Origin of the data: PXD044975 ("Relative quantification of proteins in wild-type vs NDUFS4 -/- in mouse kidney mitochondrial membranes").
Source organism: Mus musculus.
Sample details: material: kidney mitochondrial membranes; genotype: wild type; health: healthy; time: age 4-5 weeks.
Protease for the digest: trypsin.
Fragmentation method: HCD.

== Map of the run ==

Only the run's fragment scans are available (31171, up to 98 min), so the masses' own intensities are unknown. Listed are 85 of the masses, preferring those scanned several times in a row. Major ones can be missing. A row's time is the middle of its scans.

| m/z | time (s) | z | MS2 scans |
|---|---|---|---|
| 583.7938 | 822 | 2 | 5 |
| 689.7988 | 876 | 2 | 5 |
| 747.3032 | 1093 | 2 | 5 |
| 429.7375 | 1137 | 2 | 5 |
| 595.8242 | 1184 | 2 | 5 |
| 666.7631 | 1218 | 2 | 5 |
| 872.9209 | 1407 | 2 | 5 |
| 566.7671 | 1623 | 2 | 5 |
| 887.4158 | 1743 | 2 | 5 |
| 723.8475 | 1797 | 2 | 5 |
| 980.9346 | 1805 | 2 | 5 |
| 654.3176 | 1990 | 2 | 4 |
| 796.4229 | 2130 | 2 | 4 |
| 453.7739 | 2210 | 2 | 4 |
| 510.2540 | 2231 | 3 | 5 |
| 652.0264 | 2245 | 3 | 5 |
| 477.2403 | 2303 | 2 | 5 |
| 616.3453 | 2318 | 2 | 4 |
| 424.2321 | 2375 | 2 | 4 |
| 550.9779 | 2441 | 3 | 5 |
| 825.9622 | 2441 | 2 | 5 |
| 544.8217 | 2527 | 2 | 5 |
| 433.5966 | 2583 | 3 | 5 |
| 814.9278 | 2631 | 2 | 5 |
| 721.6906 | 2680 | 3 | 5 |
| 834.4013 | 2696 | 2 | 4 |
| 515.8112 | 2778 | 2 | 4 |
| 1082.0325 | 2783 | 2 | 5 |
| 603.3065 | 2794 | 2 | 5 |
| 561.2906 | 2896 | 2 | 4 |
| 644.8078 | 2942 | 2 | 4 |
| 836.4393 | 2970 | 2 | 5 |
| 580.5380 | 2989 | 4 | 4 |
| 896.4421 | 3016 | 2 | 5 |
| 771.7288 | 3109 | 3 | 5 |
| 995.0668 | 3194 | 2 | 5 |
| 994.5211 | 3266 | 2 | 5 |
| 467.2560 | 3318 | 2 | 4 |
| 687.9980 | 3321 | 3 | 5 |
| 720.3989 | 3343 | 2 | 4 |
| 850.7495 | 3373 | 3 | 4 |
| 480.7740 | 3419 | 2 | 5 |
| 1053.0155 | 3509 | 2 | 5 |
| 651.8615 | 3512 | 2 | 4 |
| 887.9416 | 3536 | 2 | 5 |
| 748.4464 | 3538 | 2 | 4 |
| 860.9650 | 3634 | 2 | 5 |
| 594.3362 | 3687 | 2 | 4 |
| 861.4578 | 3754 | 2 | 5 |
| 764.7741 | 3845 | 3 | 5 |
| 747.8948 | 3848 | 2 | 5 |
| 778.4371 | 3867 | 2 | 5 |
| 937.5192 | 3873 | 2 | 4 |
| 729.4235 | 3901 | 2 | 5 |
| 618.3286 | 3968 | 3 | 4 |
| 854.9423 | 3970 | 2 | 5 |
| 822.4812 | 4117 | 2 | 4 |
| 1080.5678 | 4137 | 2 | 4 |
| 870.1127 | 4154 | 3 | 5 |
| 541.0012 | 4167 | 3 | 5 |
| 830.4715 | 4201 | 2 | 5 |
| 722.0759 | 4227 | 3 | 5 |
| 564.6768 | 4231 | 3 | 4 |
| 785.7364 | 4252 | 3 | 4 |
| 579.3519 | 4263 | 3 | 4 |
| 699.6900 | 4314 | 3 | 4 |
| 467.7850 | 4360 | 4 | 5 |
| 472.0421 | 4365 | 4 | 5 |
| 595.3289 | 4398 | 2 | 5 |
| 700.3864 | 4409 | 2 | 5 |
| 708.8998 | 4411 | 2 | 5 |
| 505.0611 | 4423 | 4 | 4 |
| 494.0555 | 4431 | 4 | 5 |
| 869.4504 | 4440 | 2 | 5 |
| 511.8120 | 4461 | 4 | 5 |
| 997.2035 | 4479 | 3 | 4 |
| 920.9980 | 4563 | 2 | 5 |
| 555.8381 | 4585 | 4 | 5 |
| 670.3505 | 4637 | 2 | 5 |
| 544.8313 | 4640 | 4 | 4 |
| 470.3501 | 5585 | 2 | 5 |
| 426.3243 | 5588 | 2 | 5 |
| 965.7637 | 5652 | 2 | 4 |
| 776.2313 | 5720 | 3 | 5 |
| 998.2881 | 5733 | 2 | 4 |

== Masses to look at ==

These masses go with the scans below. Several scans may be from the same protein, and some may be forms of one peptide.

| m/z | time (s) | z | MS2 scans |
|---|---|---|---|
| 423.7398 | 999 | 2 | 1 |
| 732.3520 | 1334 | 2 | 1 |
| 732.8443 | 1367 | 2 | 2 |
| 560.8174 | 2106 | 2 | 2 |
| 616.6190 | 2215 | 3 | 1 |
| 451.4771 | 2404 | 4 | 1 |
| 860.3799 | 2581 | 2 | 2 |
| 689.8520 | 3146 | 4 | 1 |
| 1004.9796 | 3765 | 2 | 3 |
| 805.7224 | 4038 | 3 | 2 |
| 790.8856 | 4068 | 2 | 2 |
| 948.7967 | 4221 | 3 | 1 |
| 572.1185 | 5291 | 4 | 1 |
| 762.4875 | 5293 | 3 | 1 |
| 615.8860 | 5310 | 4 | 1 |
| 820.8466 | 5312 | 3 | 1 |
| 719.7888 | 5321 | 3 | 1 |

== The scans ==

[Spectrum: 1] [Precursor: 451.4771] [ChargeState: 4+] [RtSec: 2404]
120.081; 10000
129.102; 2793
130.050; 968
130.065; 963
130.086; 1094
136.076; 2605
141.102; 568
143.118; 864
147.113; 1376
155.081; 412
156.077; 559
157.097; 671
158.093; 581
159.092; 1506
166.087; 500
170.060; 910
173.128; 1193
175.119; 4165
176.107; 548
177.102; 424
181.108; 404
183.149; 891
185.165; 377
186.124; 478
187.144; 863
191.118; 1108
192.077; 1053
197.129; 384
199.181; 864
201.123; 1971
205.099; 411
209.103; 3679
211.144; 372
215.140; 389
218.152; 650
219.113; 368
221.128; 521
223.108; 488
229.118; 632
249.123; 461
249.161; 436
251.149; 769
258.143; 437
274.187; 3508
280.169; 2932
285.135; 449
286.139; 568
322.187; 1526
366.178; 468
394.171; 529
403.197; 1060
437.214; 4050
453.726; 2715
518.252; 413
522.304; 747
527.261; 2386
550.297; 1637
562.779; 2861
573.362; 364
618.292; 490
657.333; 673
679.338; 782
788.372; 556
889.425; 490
Fragment annotation: y1 +R 175.119 | y2 +V 274.187 | y4²⁺ +RE 280.169 | y7²⁺ +TMD 453.726 | y8²⁺ +F 527.261 | y9²⁺ +A 562.779 | b2 +AH 209.103 | b3 +L 322.187 | b4 +D 437.214 | b4²⁺ 219.113 | b5 +I 550.297 | b6 +E 679.338 | y1-NH3 158.093 | y5-NH3 657.333 | y6-NH3 788.372 | y7-NH3 889.425 | y8-H2O²⁺ 518.252 | y10-H2O²⁺ 618.292 | a2 181.108 | a5 522.304 | int LD-CO 201.123 | int FT-CO 221.128 | int LD 229.118 | int FT 249.123 | int HL 251.149 | int HLD 366.178 | imm. F 120.081
Plausible peptides:
* AHLDIEAFTMDREVR (0.99)
Source protein: Argininosuccinate synthase (Ass1, P16460)

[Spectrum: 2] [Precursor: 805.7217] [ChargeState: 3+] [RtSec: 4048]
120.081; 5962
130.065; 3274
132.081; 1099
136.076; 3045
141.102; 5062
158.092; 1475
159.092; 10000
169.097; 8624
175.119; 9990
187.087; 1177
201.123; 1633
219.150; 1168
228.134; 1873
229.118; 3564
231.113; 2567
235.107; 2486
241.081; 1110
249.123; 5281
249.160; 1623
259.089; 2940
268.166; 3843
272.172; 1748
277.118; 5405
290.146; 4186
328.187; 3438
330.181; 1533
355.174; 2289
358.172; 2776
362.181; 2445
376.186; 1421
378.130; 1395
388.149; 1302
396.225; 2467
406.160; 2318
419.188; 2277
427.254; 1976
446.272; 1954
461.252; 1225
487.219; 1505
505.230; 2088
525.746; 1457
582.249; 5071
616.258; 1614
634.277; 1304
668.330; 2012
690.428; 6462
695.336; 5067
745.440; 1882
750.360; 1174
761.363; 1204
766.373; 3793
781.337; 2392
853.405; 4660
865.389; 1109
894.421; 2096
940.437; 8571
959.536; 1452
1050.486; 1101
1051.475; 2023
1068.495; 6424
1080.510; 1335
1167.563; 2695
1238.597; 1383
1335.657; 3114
Fragment annotation: y1 +R 175.119 | y2 +D 290.146 | y3 +E 419.188 | y4 +Y 582.249 | y5 +L 695.336 | y6 +A 766.373 | y7 +S 853.405 | y8 +S 940.437 | y9 +Q 1068.495 | y10 +V 1167.563 | y11 +A 1238.597 | y12 +P 1335.657 | y12²⁺ 668.330 | y13²⁺ +W 761.363 | b2 +EF 277.118 | b3 +V 376.186 | b4 +E 505.230 | b5 +E 634.277 | b6 +F 781.337 | b7 +I 894.421 | b8 +W 1080.510 | y1-NH3 158.092 | y9-H2O 1050.486 | y9-NH3 1051.475 | y9-H2O²⁺ 525.746 | b3-H2O 358.172 | b4-H2O 487.219 | b5-H2O 616.258 | a2 249.123 | int PA-CO 141.102 | int PA 169.097 | int VE-CO 201.123 | int VQ 228.134 | int VE 229.118 | int PAV 268.166 | int WPA 355.174 | int EEF-H2O 388.149 | int PAVQ 396.225 | int EEF 406.160 | imm. F 120.081 | imm. Y 136.076 | imm. W 159.092
Plausible peptides:
* EFVEEFIWPAVQSSALYEDR (0.99)
Source protein: Argininosuccinate synthase (Ass1, P16460)

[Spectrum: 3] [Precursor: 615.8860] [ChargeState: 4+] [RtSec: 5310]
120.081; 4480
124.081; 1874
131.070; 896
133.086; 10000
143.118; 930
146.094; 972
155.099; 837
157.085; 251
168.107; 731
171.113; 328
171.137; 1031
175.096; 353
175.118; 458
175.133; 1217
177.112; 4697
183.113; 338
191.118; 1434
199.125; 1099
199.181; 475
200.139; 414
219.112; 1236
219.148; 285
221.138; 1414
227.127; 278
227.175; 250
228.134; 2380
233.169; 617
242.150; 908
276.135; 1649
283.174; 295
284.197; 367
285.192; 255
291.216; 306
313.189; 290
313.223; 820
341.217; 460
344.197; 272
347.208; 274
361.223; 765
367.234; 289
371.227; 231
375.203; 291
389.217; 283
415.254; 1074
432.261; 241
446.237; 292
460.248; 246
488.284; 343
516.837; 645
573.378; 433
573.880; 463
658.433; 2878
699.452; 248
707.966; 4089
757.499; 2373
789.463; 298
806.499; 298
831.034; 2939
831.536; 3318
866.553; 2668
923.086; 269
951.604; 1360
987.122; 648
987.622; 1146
Fragment annotation: y1 +R 175.118 | y5²⁺ 347.208 | y6 +L 806.499 | y8²⁺ +II 516.837 | y9²⁺ +L 573.378 | y11²⁺ +GL 658.433 | y12²⁺ +V 707.966 | y13²⁺ +V 757.499 | y14²⁺ +F 831.034 | y15²⁺ +A 866.553 | y16²⁺ +L 923.086 | y17²⁺ +G 951.604 | y18²⁺ +A 987.122 | b3 +GGL 228.134 | b4 +I 341.217 | b5 +F 488.284 | y12-NH3²⁺ 699.452 | a3 200.139 | a4 313.223 | int AGL 242.150 | int FAG 276.135 | int GLI 284.197 | int AGLA 313.189 | int IFAG 389.217 | imm. F 120.081 | y9²⁺ iso1 573.880 | y14²⁺ iso1 831.536 | y18²⁺ iso1 987.622
Plausible peptides:
* GGLIFAGLAFVVGLLIILSKRFR (0.99)
Source protein: Sodium/potassium-transporting ATPase subunit gamma (Fxyd2, Q04646)

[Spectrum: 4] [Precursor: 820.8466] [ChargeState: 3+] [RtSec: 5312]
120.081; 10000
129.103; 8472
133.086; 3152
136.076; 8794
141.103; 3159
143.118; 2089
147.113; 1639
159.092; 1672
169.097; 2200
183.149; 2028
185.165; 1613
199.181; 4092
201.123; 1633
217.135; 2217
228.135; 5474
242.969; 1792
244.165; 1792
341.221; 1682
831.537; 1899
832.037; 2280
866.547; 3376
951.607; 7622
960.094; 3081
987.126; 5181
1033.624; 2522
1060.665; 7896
The same neutral mass as scan 3, at another charge and at about the same time. The peaks in common include scan 3's b3, b4, y15²⁺, y17²⁺ and y18²⁺.
Fragment annotation: y15²⁺ 866.547 | y17²⁺ +GL 951.607 | y18²⁺ +A 987.126 | y19²⁺ +F 1060.665 | b3 +GGL 228.135 | b4 +I 341.221 | int LS 201.123 | imm. F 120.081
Plausible peptides:
* GGLIFAGLAFVVGLLIILSKRFR (0.60)
Source protein: Sodium/potassium-transporting ATPase subunit gamma (Fxyd2, Q04646), if the peptide is right

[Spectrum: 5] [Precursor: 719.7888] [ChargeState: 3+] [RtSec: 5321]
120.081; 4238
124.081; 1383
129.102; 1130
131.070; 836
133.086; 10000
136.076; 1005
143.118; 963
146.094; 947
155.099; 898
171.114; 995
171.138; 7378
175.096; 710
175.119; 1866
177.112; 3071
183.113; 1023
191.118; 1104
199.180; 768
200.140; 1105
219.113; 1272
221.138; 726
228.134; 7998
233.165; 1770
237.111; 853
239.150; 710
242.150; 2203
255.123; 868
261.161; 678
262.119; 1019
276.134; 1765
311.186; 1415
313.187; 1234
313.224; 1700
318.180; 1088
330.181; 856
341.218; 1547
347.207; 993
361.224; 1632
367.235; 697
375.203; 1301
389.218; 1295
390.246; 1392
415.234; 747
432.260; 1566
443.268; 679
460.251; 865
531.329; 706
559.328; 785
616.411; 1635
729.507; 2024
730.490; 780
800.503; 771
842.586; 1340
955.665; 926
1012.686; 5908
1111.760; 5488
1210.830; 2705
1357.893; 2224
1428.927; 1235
Relative to scan 3, this peptide measures about 303.17 Da lighter. Recurring here: scan 3's b3, b4 and y1.
Fragment annotation: y1 +R 175.119 | y3 +SK 390.246 | y5 +IL 616.411 | y6 +I 729.507 | y7 +L 842.586 | y8 +L 955.665 | y9 +G 1012.686 | y10 +V 1111.760 | y11 +V 1210.830 | y12 +F 1357.893 | y13 +A 1428.927 | b3 +GGL 228.134 | b4 +I 341.218 | b6 +FA 559.328 | a3 200.140 | a4 313.224 | a6 531.329 | int GL-CO 143.118 | int GL 171.114 | int FA-CO 191.118 | int FA 219.113 | int IF-CO 233.165 | int AGL 242.150 | int IF 261.161 | int FAG 276.134 | int AGLA 313.187 | int AFV 318.180 | int IFAG 389.218 | imm. F 120.081
Plausible peptides:
* GGLIFAGLAFVVGLLIILSKR (0.99)
Source protein: Sodium/potassium-transporting ATPase subunit gamma (Fxyd2, Q04646)

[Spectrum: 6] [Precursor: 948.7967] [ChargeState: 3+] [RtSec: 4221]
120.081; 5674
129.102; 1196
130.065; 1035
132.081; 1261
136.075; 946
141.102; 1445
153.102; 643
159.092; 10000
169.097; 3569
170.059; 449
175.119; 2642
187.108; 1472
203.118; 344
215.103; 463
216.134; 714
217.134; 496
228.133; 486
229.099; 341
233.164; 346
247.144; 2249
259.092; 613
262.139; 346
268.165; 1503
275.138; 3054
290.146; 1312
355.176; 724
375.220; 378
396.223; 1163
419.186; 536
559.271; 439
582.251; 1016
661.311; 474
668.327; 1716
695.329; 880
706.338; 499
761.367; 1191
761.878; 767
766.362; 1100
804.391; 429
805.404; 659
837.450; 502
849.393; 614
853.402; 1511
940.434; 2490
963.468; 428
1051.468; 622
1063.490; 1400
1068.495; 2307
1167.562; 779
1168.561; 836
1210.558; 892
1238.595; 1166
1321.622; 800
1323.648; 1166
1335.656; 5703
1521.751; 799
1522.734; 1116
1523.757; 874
Compared with scan 2, the neutral mass is about 429.22 Da heavier. Shared peaks include scan 2's y7, y8, y9, y10, y11, y12, y12²⁺ and y13²⁺. Shifted by that mass: scan 2's b2 to 706.338 (b6 here), b3 to 805.404 (b7 here), b5 to 1063.490 (b9 here), b6 to 1210.558 (b10 here), b7 to 1323.648 (b11 here).
Fragment annotation: y1 +R 175.119 | y2 +D 290.146 | y3 +E 419.186 | y4 +Y 582.251 | y5 +L 695.329 | y6 +A 766.362 | y7 +S 853.402 | y8 +S 940.434 | y9 +Q 1068.495 | y10 +V 1167.562 | y11 +A 1238.595 | y12 +P 1335.656 | y12²⁺ 668.327 | y13²⁺ +W 761.367 | b2 +DV 215.103 | b5 +SKE 559.271 | b6 +F 706.338 | b7 +V 805.404 | b9 +EE 1063.490 | b10 +F 1210.558 | b11 +I 1323.648 | y9-NH3 1051.468 | a2 187.108 | int PA-CO 141.102 | int PA 169.097 | int SK 216.134 | int VQ 228.133 | int FV 247.144 | int EE 259.092 | int PAV 268.165 | int WPA 355.176 | int PAVQ 396.223 | imm. F 120.081 | imm. Y 136.075 | imm. W 159.092 | y10 iso1 1168.561
Plausible peptides:
* DVSKEFVEEFIWPAVQSSALYEDR (0.99)
Source protein: Argininosuccinate synthase (Ass1, P16460)

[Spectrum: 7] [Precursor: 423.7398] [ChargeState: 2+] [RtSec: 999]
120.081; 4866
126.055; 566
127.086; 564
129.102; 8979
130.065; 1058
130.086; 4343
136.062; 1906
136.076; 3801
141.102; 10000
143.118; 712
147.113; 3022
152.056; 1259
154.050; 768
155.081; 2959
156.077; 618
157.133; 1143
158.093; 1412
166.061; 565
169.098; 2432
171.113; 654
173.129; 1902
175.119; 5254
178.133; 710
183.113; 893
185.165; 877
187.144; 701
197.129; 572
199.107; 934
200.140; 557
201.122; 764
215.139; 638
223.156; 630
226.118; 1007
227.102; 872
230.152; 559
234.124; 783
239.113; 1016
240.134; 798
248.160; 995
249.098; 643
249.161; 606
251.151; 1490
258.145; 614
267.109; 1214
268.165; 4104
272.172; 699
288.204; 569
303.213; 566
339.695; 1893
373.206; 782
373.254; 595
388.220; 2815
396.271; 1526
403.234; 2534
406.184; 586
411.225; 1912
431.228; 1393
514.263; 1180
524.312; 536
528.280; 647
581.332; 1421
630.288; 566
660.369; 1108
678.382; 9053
Fragment annotation: y1 +K 147.113 | y2 +T 248.160 | y3 +Y 411.225 | y4 +L 524.312 | y5 +G 581.332 | y6 +P 678.382 | y6²⁺ 339.695 | y7²⁺ +P 388.220 | b2 +AP 169.098 | y1-H2O 129.102 | y1-NH3 130.086 | y2-H2O 230.152 | y6-H2O 660.369 | a2 141.102 | int PGL 268.165 | int PGLY 431.228 | int PPGLY 528.280 | imm. Y 136.076
Plausible peptides:
* APPGLYTK (0.99)
Source protein: Argininosuccinate synthase (Ass1, P16460)

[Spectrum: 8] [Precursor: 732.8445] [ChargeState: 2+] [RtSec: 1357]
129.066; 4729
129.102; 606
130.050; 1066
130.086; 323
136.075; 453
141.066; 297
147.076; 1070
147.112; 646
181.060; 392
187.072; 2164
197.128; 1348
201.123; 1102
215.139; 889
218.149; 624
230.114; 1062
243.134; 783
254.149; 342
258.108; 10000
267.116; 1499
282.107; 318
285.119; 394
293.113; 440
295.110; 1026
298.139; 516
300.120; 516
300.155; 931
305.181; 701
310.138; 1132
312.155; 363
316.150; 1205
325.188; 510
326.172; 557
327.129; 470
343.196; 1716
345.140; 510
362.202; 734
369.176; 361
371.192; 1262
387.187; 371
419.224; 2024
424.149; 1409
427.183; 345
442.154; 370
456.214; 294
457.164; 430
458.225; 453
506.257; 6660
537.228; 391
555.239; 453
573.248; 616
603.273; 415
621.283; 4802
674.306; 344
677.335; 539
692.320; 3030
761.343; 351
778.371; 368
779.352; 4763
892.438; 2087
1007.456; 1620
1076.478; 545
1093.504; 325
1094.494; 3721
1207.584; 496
Fragment annotation: y1 +K 147.112 | y2 +A 218.149 | y3 +S 305.181 | y4 +G 362.202 | y5 +G 419.224 | y6 +S 506.257 | y7 +N[+0.9840] 621.283 | y8 +A 692.320 | y9 +S 779.352 | y10 +L 892.438 | y11 +D 1007.456 | y12 +S 1094.494 | y13 +I 1207.584 | b2 +AG 129.066 | b3 +E 258.108 | b4 +I 371.192 | b5 +S 458.225 | b6 +D 573.248 | y1-H2O 129.102 | y1-NH3 130.086 | y2-NH3 201.123 | y7-H2O 603.273 | y8-H2O 674.306 | y9-H2O 761.343 | y12-H2O 1076.478 | b6-H2O 555.239 | a3 230.114 | a4 343.196 | int GE 187.072 | int EI-CO 215.139 | int EI 243.134 | int ISD-H2O 298.139 | int GEI 300.155 | int ISD 316.150 | int GEIS 387.187
Plausible peptides:
* AGEISDLSAN[+0.9840]SGGSAK (0.99)
Source protein: Sodium/potassium-transporting ATPase subunit gamma (Fxyd2, Q04646)

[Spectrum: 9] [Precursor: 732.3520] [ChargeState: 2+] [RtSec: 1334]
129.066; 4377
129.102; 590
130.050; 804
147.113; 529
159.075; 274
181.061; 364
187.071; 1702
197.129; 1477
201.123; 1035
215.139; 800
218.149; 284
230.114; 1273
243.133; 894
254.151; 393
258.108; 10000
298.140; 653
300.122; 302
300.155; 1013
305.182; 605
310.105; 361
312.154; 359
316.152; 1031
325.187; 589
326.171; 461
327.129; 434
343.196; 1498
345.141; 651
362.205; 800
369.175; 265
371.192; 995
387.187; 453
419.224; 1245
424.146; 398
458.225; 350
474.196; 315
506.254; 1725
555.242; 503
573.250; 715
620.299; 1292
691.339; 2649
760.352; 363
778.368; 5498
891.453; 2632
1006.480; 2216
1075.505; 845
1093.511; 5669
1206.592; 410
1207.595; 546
Compared with scan 8, this peptide measures about 0.99 Da lighter. Shared peaks include scan 8's b5, b6, y1, y2, y3, y4, y5 and y6. Shifted by that mass: that scan's y7 to 620.299, y8 to 691.339, y9 to 778.368, y10 to 891.453, y11 to 1006.480.
Fragment annotation: y1 +K 147.113 | y2 +A 218.149 | y3 +S 305.182 | y4 +G 362.205 | y5 +G 419.224 | y6 +S 506.254 | y7 +N 620.299 | y8 +A 691.339 | y9 +S 778.368 | y10 +L 891.453 | y11 +D 1006.480 | y12 +S 1093.511 | y13 +I 1206.592 | b2 +AG 129.066 | b3 +E 258.108 | b4 +I 371.192 | b5 +S 458.225 | b6 +D 573.250 | y1-H2O 129.102 | y2-NH3 201.123 | y9-H2O 760.352 | y12-H2O 1075.505 | b6-H2O 555.242 | a3 230.114 | a4 343.196 | int SA 159.075 | int GE 187.071 | int EI-CO 215.139 | int EI 243.133 | int ISD-H2O 298.140 | int GEI 300.155 | int ISD 316.152 | int GEIS 387.187 | y13 iso1 1207.595
Plausible peptides:
* AGEISDLSANSGGSAK (0.99)
Source protein: Sodium/potassium-transporting ATPase subunit gamma (Fxyd2, Q04646)

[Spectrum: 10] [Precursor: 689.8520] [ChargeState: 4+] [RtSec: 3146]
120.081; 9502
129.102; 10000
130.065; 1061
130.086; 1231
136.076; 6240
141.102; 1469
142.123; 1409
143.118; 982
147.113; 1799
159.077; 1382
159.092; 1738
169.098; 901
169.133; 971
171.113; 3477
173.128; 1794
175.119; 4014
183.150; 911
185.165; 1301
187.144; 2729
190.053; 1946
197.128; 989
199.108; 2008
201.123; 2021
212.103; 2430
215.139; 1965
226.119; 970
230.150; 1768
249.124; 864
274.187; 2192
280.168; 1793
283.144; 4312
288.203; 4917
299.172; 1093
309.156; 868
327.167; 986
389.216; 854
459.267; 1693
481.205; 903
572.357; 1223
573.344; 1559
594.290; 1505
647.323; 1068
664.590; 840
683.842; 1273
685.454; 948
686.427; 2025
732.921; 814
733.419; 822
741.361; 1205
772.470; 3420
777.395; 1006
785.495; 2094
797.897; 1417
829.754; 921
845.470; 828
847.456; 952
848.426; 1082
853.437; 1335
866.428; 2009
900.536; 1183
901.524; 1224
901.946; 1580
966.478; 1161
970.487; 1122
Compared with scan 1, this peptide measures about 953.50 Da heavier. The peaks in common include scan 1's y1, y2 and y4²⁺.
Fragment annotation: y1 +R 175.119 | y2 +V 274.187 | y4²⁺ +RE 280.168 | y11²⁺ 683.842 | y12²⁺ +D 741.361 | y13²⁺ +L 797.897 | y14²⁺ +H 866.428 | y15²⁺ +A 901.946 | y16³⁺ +H 647.323 | y21³⁺ 829.754 | y22³⁺ +A 853.437 | y23⁴⁺ +P 664.590 | b2 +TP 199.108 | b4 +AG 327.167 | b4-H2O 309.156 | a2 171.113 | a4 299.172 | int PAG 226.119 | imm. F 120.081 | imm. Y 136.076
Plausible peptides:
* TPAGTILYHAHLDIEAFTMDREVR (0.99)
Source protein: Argininosuccinate synthase (Ass1, P16460)

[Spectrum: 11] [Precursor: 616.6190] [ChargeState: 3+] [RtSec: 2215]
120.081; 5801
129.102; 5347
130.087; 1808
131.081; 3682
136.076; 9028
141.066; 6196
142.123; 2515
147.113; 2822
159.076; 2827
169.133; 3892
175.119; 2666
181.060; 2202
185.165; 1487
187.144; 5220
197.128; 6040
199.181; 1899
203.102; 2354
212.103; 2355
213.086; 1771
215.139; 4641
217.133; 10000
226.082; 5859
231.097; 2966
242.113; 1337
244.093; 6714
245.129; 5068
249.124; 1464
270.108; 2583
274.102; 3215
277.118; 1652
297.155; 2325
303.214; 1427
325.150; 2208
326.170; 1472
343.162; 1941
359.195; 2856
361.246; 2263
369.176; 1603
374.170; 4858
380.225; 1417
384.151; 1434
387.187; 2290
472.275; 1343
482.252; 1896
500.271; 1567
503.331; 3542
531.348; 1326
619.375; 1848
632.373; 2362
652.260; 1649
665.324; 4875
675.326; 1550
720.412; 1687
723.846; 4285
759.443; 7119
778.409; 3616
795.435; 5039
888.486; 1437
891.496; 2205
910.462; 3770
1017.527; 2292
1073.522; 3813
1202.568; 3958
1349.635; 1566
Fragment annotation: y1 +K 147.113 | y2 +R 303.214 | y4 +TV 503.331 | y5 +E 632.373 | y6 +Y 795.435 | y7 +D 910.462 | y8 +Y 1073.522 | y9 +E 1202.568 | y10 +F 1349.635 | y10²⁺ 675.326 | y11²⁺ +P 723.846 | b2 +GT 159.076 | y1-H2O 129.102 | y1-NH3 130.087 | y6-NH3 778.409 | b2-H2O 141.066 | b3-H2O 270.108 | b4-H2O 384.151 | a2 131.081 | int PFE 374.170 | int PFEYD 652.260 | imm. F 120.081 | imm. Y 136.076
Plausible peptides:
* GTENPFEYDYETVRK (0.99)
Source protein: Sodium/potassium-transporting ATPase subunit gamma (Fxyd2, Q04646)
Probably mixed in: ITEEPMGITLK/2 at m/z 616.33, with b2 215.139 | y3 361.246 | y5 531.348 | y7 759.443 | y8 888.486 | y9 1017.527

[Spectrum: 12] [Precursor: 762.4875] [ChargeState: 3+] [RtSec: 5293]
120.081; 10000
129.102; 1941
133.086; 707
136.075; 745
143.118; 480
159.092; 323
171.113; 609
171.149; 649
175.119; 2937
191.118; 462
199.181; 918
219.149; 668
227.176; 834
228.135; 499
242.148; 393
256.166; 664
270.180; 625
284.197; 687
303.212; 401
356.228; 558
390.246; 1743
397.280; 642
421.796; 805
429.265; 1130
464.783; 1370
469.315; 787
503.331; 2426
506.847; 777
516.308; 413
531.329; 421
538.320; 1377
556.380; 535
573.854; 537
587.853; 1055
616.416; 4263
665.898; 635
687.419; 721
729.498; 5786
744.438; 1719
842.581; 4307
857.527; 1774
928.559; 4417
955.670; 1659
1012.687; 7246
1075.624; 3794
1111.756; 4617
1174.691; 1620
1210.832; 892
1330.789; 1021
Relative to scan 5, the neutral mass is about 128.10 Da heavier. The peaks in common include that scan's y3, y5, y6, y7, y8, y9, y10 and y11. Shifted by that mass: scan 5's b3 to 356.228 (b4 here), b4 to 469.315 (b5 here), b6 to 687.419 (b7 here).
Fragment annotation: y1 +R 175.119 | y2 +K 303.212 | y3 +S 390.246 | y4 +L 503.331 | y5 +I 616.416 | y6 +I 729.498 | y7 +L 842.581 | y7²⁺ 421.796 | y8 +L 955.670 | y9 +G 1012.687 | y9²⁺ 506.847 | y10 +V 1111.756 | y10²⁺ 556.380 | y11 +V 1210.832 | b4 356.228 | b5 +I 469.315 | b7 +FA 687.419 | b8 +G 744.438 | b9 +L 857.527 | b9²⁺ 429.265 | b10 +A 928.559 | b10²⁺ 464.783 | b11 +F 1075.624 | b11²⁺ 538.320 | b12 +V 1174.691 | b12²⁺ 587.853 | b14 +VG 1330.789 | b14²⁺ 665.898 | int GL-CO 143.118 | int GL 171.113 | int LI-CO 199.181 | int LI 227.176 | int GGL 228.135 | int AGL 242.148 | int VVG 256.166 | int VGL 270.180 | int GLI 284.197 | int GLLI 397.280 | imm. F 120.081
Plausible peptides:
* KGGLIFAGLAFVVGLLIILSKR (0.99)
Source protein: Sodium/potassium-transporting ATPase subunit gamma (Fxyd2, Q04646)

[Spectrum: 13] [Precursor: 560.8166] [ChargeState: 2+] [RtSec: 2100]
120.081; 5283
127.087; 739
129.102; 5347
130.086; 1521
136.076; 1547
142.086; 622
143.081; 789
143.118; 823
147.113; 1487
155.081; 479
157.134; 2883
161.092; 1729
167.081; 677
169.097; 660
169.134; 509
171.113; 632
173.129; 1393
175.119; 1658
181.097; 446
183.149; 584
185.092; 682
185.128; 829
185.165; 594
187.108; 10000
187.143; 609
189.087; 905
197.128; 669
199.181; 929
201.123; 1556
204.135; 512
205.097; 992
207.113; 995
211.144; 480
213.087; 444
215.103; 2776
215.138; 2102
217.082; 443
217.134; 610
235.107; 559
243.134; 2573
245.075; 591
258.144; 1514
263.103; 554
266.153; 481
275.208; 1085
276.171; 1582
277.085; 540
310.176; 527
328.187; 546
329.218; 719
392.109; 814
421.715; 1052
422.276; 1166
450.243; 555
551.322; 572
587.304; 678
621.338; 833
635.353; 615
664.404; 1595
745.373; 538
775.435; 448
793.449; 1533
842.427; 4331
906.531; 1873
Fragment annotation: y1 +K 147.113 | y2 +K 275.208 | y3 +F 422.276 | y4 +E 551.322 | y5 +I 664.404 | y6 +E 793.449 | y7 +L 906.531 | b2 +DV 215.103 | b3 +L 328.187 | y1-H2O 129.102 | y1-NH3 130.086 | y6-H2O 775.435 | b3-H2O 310.176 | a2 187.108 | imm. F 120.081
Plausible peptides:
* DVLEIEFKK (0.99)
Source protein: Argininosuccinate synthase (Ass1, P16460)

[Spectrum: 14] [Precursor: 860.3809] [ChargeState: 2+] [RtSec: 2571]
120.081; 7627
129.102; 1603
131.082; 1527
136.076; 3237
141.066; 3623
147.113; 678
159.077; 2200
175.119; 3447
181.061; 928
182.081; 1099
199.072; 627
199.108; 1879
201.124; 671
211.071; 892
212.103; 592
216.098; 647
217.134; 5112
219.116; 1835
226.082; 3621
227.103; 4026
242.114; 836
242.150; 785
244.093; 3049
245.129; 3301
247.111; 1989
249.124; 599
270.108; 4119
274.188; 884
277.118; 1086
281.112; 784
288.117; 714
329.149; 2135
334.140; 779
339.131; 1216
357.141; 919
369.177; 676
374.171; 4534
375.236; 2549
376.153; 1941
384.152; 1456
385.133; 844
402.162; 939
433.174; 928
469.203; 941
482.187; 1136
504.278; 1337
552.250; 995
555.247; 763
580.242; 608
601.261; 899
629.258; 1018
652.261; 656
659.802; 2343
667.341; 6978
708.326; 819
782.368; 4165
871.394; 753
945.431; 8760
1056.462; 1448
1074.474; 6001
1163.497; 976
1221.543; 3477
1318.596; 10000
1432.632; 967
Relative to scan 11, the neutral mass is about 128.09 Da lighter. Shared peaks include scan 11's b2. Moved by the same mass: scan 11's y4 to 375.236 (y3 here), y5 to 504.278 (y4 here), y6 to 667.341 (y5 here), y7 to 782.368 (y6 here), y8 to 945.431 (y7 here).
Fragment annotation: y1 +R 175.119 | y2 +V 274.188 | y3 +T 375.236 | y4 +E 504.278 | y5 +Y 667.341 | y6 +D 782.368 | y7 +Y 945.431 | y8 +E 1074.474 | y9 +F 1221.543 | y10 +P 1318.596 | y10²⁺ 659.802 | y11 +N 1432.632 | b2 +GT 159.077 | b3 +E 288.117 | b4 +N 402.162 | y8-H2O 1056.462 | b2-H2O 141.066 | b3-H2O 270.108 | b4-H2O 384.152 | b4-NH3 385.133 | b5-NH3 482.187 | b6-NH3 629.258 | a2 131.082 | int TV 201.124 | int NP 212.103 | int EN-CO 216.098 | int PF-CO 217.134 | int EN-H2O 226.082 | int EN 244.093 | int PF 245.129 | int FE-CO 249.124 | int FE 277.118 | int PFE 374.171 | int PFEYD 652.261 | imm. F 120.081 | imm. Y 136.076
Plausible peptides:
* GTENPFEYDYETVR (0.99)
Source protein: Sodium/potassium-transporting ATPase subunit gamma (Fxyd2, Q04646)

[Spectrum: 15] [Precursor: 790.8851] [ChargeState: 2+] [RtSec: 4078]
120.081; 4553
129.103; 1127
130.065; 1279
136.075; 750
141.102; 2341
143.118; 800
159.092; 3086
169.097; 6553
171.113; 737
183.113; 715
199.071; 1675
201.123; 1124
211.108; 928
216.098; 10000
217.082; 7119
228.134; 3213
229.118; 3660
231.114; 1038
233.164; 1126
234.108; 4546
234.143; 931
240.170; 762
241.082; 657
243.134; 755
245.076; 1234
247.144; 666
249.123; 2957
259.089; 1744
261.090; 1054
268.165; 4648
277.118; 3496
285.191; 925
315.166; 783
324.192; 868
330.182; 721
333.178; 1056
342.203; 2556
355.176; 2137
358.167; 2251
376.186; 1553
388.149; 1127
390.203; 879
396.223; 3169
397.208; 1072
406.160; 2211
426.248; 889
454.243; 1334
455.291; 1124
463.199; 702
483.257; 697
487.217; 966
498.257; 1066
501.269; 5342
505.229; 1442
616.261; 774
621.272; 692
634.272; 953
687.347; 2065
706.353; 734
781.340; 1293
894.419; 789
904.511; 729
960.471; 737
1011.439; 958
Compared with scan 2, the neutral mass is about 834.39 Da lighter. The peaks in common include that scan's b2, b3, b4, b5, b6 and b7. Shifted by that mass: scan 2's y9 to 234.108 (y2 here), y10 to 333.178 (y3 here), y12 to 501.269 (y5 here).
Fragment annotation: y2 +QS 234.108 | y3 +V 333.178 | y5 +PA 501.269 | y6 +W 687.347 | b2 +EF 277.118 | b3 +V 376.186 | b4 +E 505.229 | b5 +E 634.272 | b6 +F 781.340 | b7 +I 894.419 | y2-H2O 216.098 | y2-NH3 217.082 | y3-H2O 315.166 | y5-H2O 483.257 | b4-H2O 487.217 | b5-H2O 616.261 | a2 249.123 | int PA-CO 141.102 | int AV-CO 143.118 | int PA 169.097 | int AV 171.113 | int VE-CO 201.123 | int VE-H2O 211.108 | int VQ 228.134 | int VE 229.118 | int FV 247.144 | int PAV 268.165 | int WPA 355.176 | int EEF-H2O 388.149 | int EFI 390.203 | int PAVQ 396.223 | int EEF 406.160 | int WPAV 454.243 | imm. F 120.081 | imm. W 159.092
Plausible peptides:
* EFVEEFIWPAVQS (0.99)
Source protein: Argininosuccinate synthase (Ass1, P16460)

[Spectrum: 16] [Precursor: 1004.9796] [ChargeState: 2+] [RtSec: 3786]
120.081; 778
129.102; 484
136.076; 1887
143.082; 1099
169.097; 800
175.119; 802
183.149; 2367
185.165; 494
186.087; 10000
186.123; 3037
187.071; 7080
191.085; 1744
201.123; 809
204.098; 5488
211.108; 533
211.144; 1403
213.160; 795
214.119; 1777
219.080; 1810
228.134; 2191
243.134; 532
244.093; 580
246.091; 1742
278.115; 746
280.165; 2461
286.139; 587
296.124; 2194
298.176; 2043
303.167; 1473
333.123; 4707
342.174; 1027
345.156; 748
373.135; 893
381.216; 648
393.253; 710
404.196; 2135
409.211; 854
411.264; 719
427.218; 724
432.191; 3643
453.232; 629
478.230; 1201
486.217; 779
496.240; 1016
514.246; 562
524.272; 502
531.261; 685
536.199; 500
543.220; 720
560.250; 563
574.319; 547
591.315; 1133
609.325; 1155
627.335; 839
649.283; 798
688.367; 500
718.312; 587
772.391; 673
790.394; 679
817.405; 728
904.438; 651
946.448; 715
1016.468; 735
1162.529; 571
Fragment annotation: y2 +QG 204.098 | y3 +V 303.167 | b4 427.218 | b5 +S 514.246 | b6 +L 627.335 | b7 +Y 790.394 | b8 +N 904.438 | b10 +EE 1162.529 | y2-H2O 186.087 | y2-NH3 187.071 | b3-H2O 296.124 | b4-H2O 409.211 | b5-H2O 496.240 | b6-H2O 609.325 | b7-H2O 772.391 | b9-NH3 1016.468 | a3 286.139 | int SPL-H2O 280.165 | int SPL 298.176 | int SMN 333.123 | int MNV 345.156 | int NEE 373.135 | int VSMN 432.191 | int SLYN 478.230 | int NEEL 486.217 | int YNEE 536.199 | int PLSLYN 688.367 | imm. Y 136.076
Plausible peptides:
* ESPLSLYNEELVSMNVQG (0.90)
Source protein: Argininosuccinate synthase (Ass1, P16460)

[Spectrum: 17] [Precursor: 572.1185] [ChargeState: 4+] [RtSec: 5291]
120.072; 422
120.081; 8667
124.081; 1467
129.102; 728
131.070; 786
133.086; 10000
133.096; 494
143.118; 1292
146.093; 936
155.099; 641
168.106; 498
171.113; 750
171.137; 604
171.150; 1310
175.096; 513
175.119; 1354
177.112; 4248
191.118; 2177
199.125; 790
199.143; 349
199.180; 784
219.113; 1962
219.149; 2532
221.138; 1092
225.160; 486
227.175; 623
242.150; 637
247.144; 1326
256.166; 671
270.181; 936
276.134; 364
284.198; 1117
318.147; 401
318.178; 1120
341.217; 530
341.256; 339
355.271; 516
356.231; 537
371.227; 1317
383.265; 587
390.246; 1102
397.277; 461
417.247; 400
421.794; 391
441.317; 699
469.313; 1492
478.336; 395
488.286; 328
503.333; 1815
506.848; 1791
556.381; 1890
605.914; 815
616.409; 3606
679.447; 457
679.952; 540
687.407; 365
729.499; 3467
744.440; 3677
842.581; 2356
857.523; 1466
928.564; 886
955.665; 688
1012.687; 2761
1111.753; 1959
Same neutral mass as scan 12, in a different charge state and at about the same time. The peaks in common include that scan's y6, y7, y7²⁺, y8, y9, y9²⁺, y10 and y10²⁺.
Fragment annotation: y1 +R 175.119 | y3 +SK 390.246 | y4 +L 503.333 | y5 +I 616.409 | y6 +I 729.499 | y7 +L 842.581 | y7²⁺ 421.794 | y8 +L 955.665 | y8²⁺ 478.336 | y9 +G 1012.687 | y9²⁺ 506.848 | y10 +V 1111.753 | y10²⁺ 556.381 | y11²⁺ +V 605.914 | y12²⁺ +F 679.447 | b4 356.231 | b5 +I 469.313 | b8 +FAG 744.440 | b9 +L 857.523 | b10 +A 928.564 | a5 441.317 | int GL-CO 143.118 | int GL 171.113 | int VV-CO 171.150 | int FA-CO 191.118 | int VV 199.143 | int LI-CO 199.180 | int FA 219.113 | int FV-CO 219.149 | int LI 227.175 | int AGL 242.150 | int FV 247.144 | int VVG 256.166 | int VGL 270.181 | int FAG 276.134 | int GLI 284.198 | int AFV 318.178 | int GGLI 341.217 | int VGLL 383.265 | int GLLI 397.277 | int AFVV 417.247 | imm. F 120.081 | y12²⁺ iso1 679.952
Plausible peptides:
* KGGLIFAGLAFVVGLLIILSKR (0.99)
Source protein: Sodium/potassium-transporting ATPase subunit gamma (Fxyd2, Q04646)

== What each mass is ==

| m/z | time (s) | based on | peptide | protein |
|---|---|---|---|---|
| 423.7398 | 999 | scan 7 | APPGLYTK | Ass1 |
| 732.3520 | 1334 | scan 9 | AGEISDLSANSGGSAK | Fxyd2 |
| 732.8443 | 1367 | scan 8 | AGEISDLSAN[+0.9840]SGGSAK | Fxyd2 |
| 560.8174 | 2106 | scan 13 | DVLEIEFKK | Ass1 |
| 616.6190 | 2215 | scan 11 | GTENPFEYDYETVRK | Fxyd2 |
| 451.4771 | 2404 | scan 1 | AHLDIEAFTMDREVR | Ass1 |
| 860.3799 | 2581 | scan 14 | GTENPFEYDYETVR | Fxyd2 |
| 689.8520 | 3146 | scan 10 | TPAGTILYHAHLDIEAFTMDREVR | Ass1 |
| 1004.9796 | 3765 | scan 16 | ESPLSLYNEELVSMNVQG | Ass1 |
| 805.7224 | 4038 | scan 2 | EFVEEFIWPAVQSSALYEDR | Ass1 |
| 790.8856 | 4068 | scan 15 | EFVEEFIWPAVQS | Ass1 |
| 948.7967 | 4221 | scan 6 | DVSKEFVEEFIWPAVQSSALYEDR | Ass1 |
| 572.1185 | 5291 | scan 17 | KGGLIFAGLAFVVGLLIILSKR | Fxyd2 |
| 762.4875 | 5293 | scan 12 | KGGLIFAGLAFVVGLLIILSKR | Fxyd2 |
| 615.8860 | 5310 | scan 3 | GGLIFAGLAFVVGLLIILSKRFR | Fxyd2 |
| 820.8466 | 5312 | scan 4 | GGLIFAGLAFVVGLLIILSKRFR (uncertain) | Fxyd2, if the peptide is right |
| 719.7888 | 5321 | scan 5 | GGLIFAGLAFVVGLLIILSKR | Fxyd2 |

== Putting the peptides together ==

- Scans 1, 2, 6, 7, 10, 13, 15 and 16: 8 peptides of Argininosuccinate synthase (Ass1, P16460). These scans cover residues 63-86, 202-209, 221-229, 284-307 and 364-381 of its 412 residues.
- Scans 3, 5, 8, 9, 11, 12, 14 and 17: 6 peptides of Sodium/potassium-transporting ATPase subunit gamma (Fxyd2, Q04646). These scans cover residues 2-55 of its 70 residues. Scan 4 may belong here too.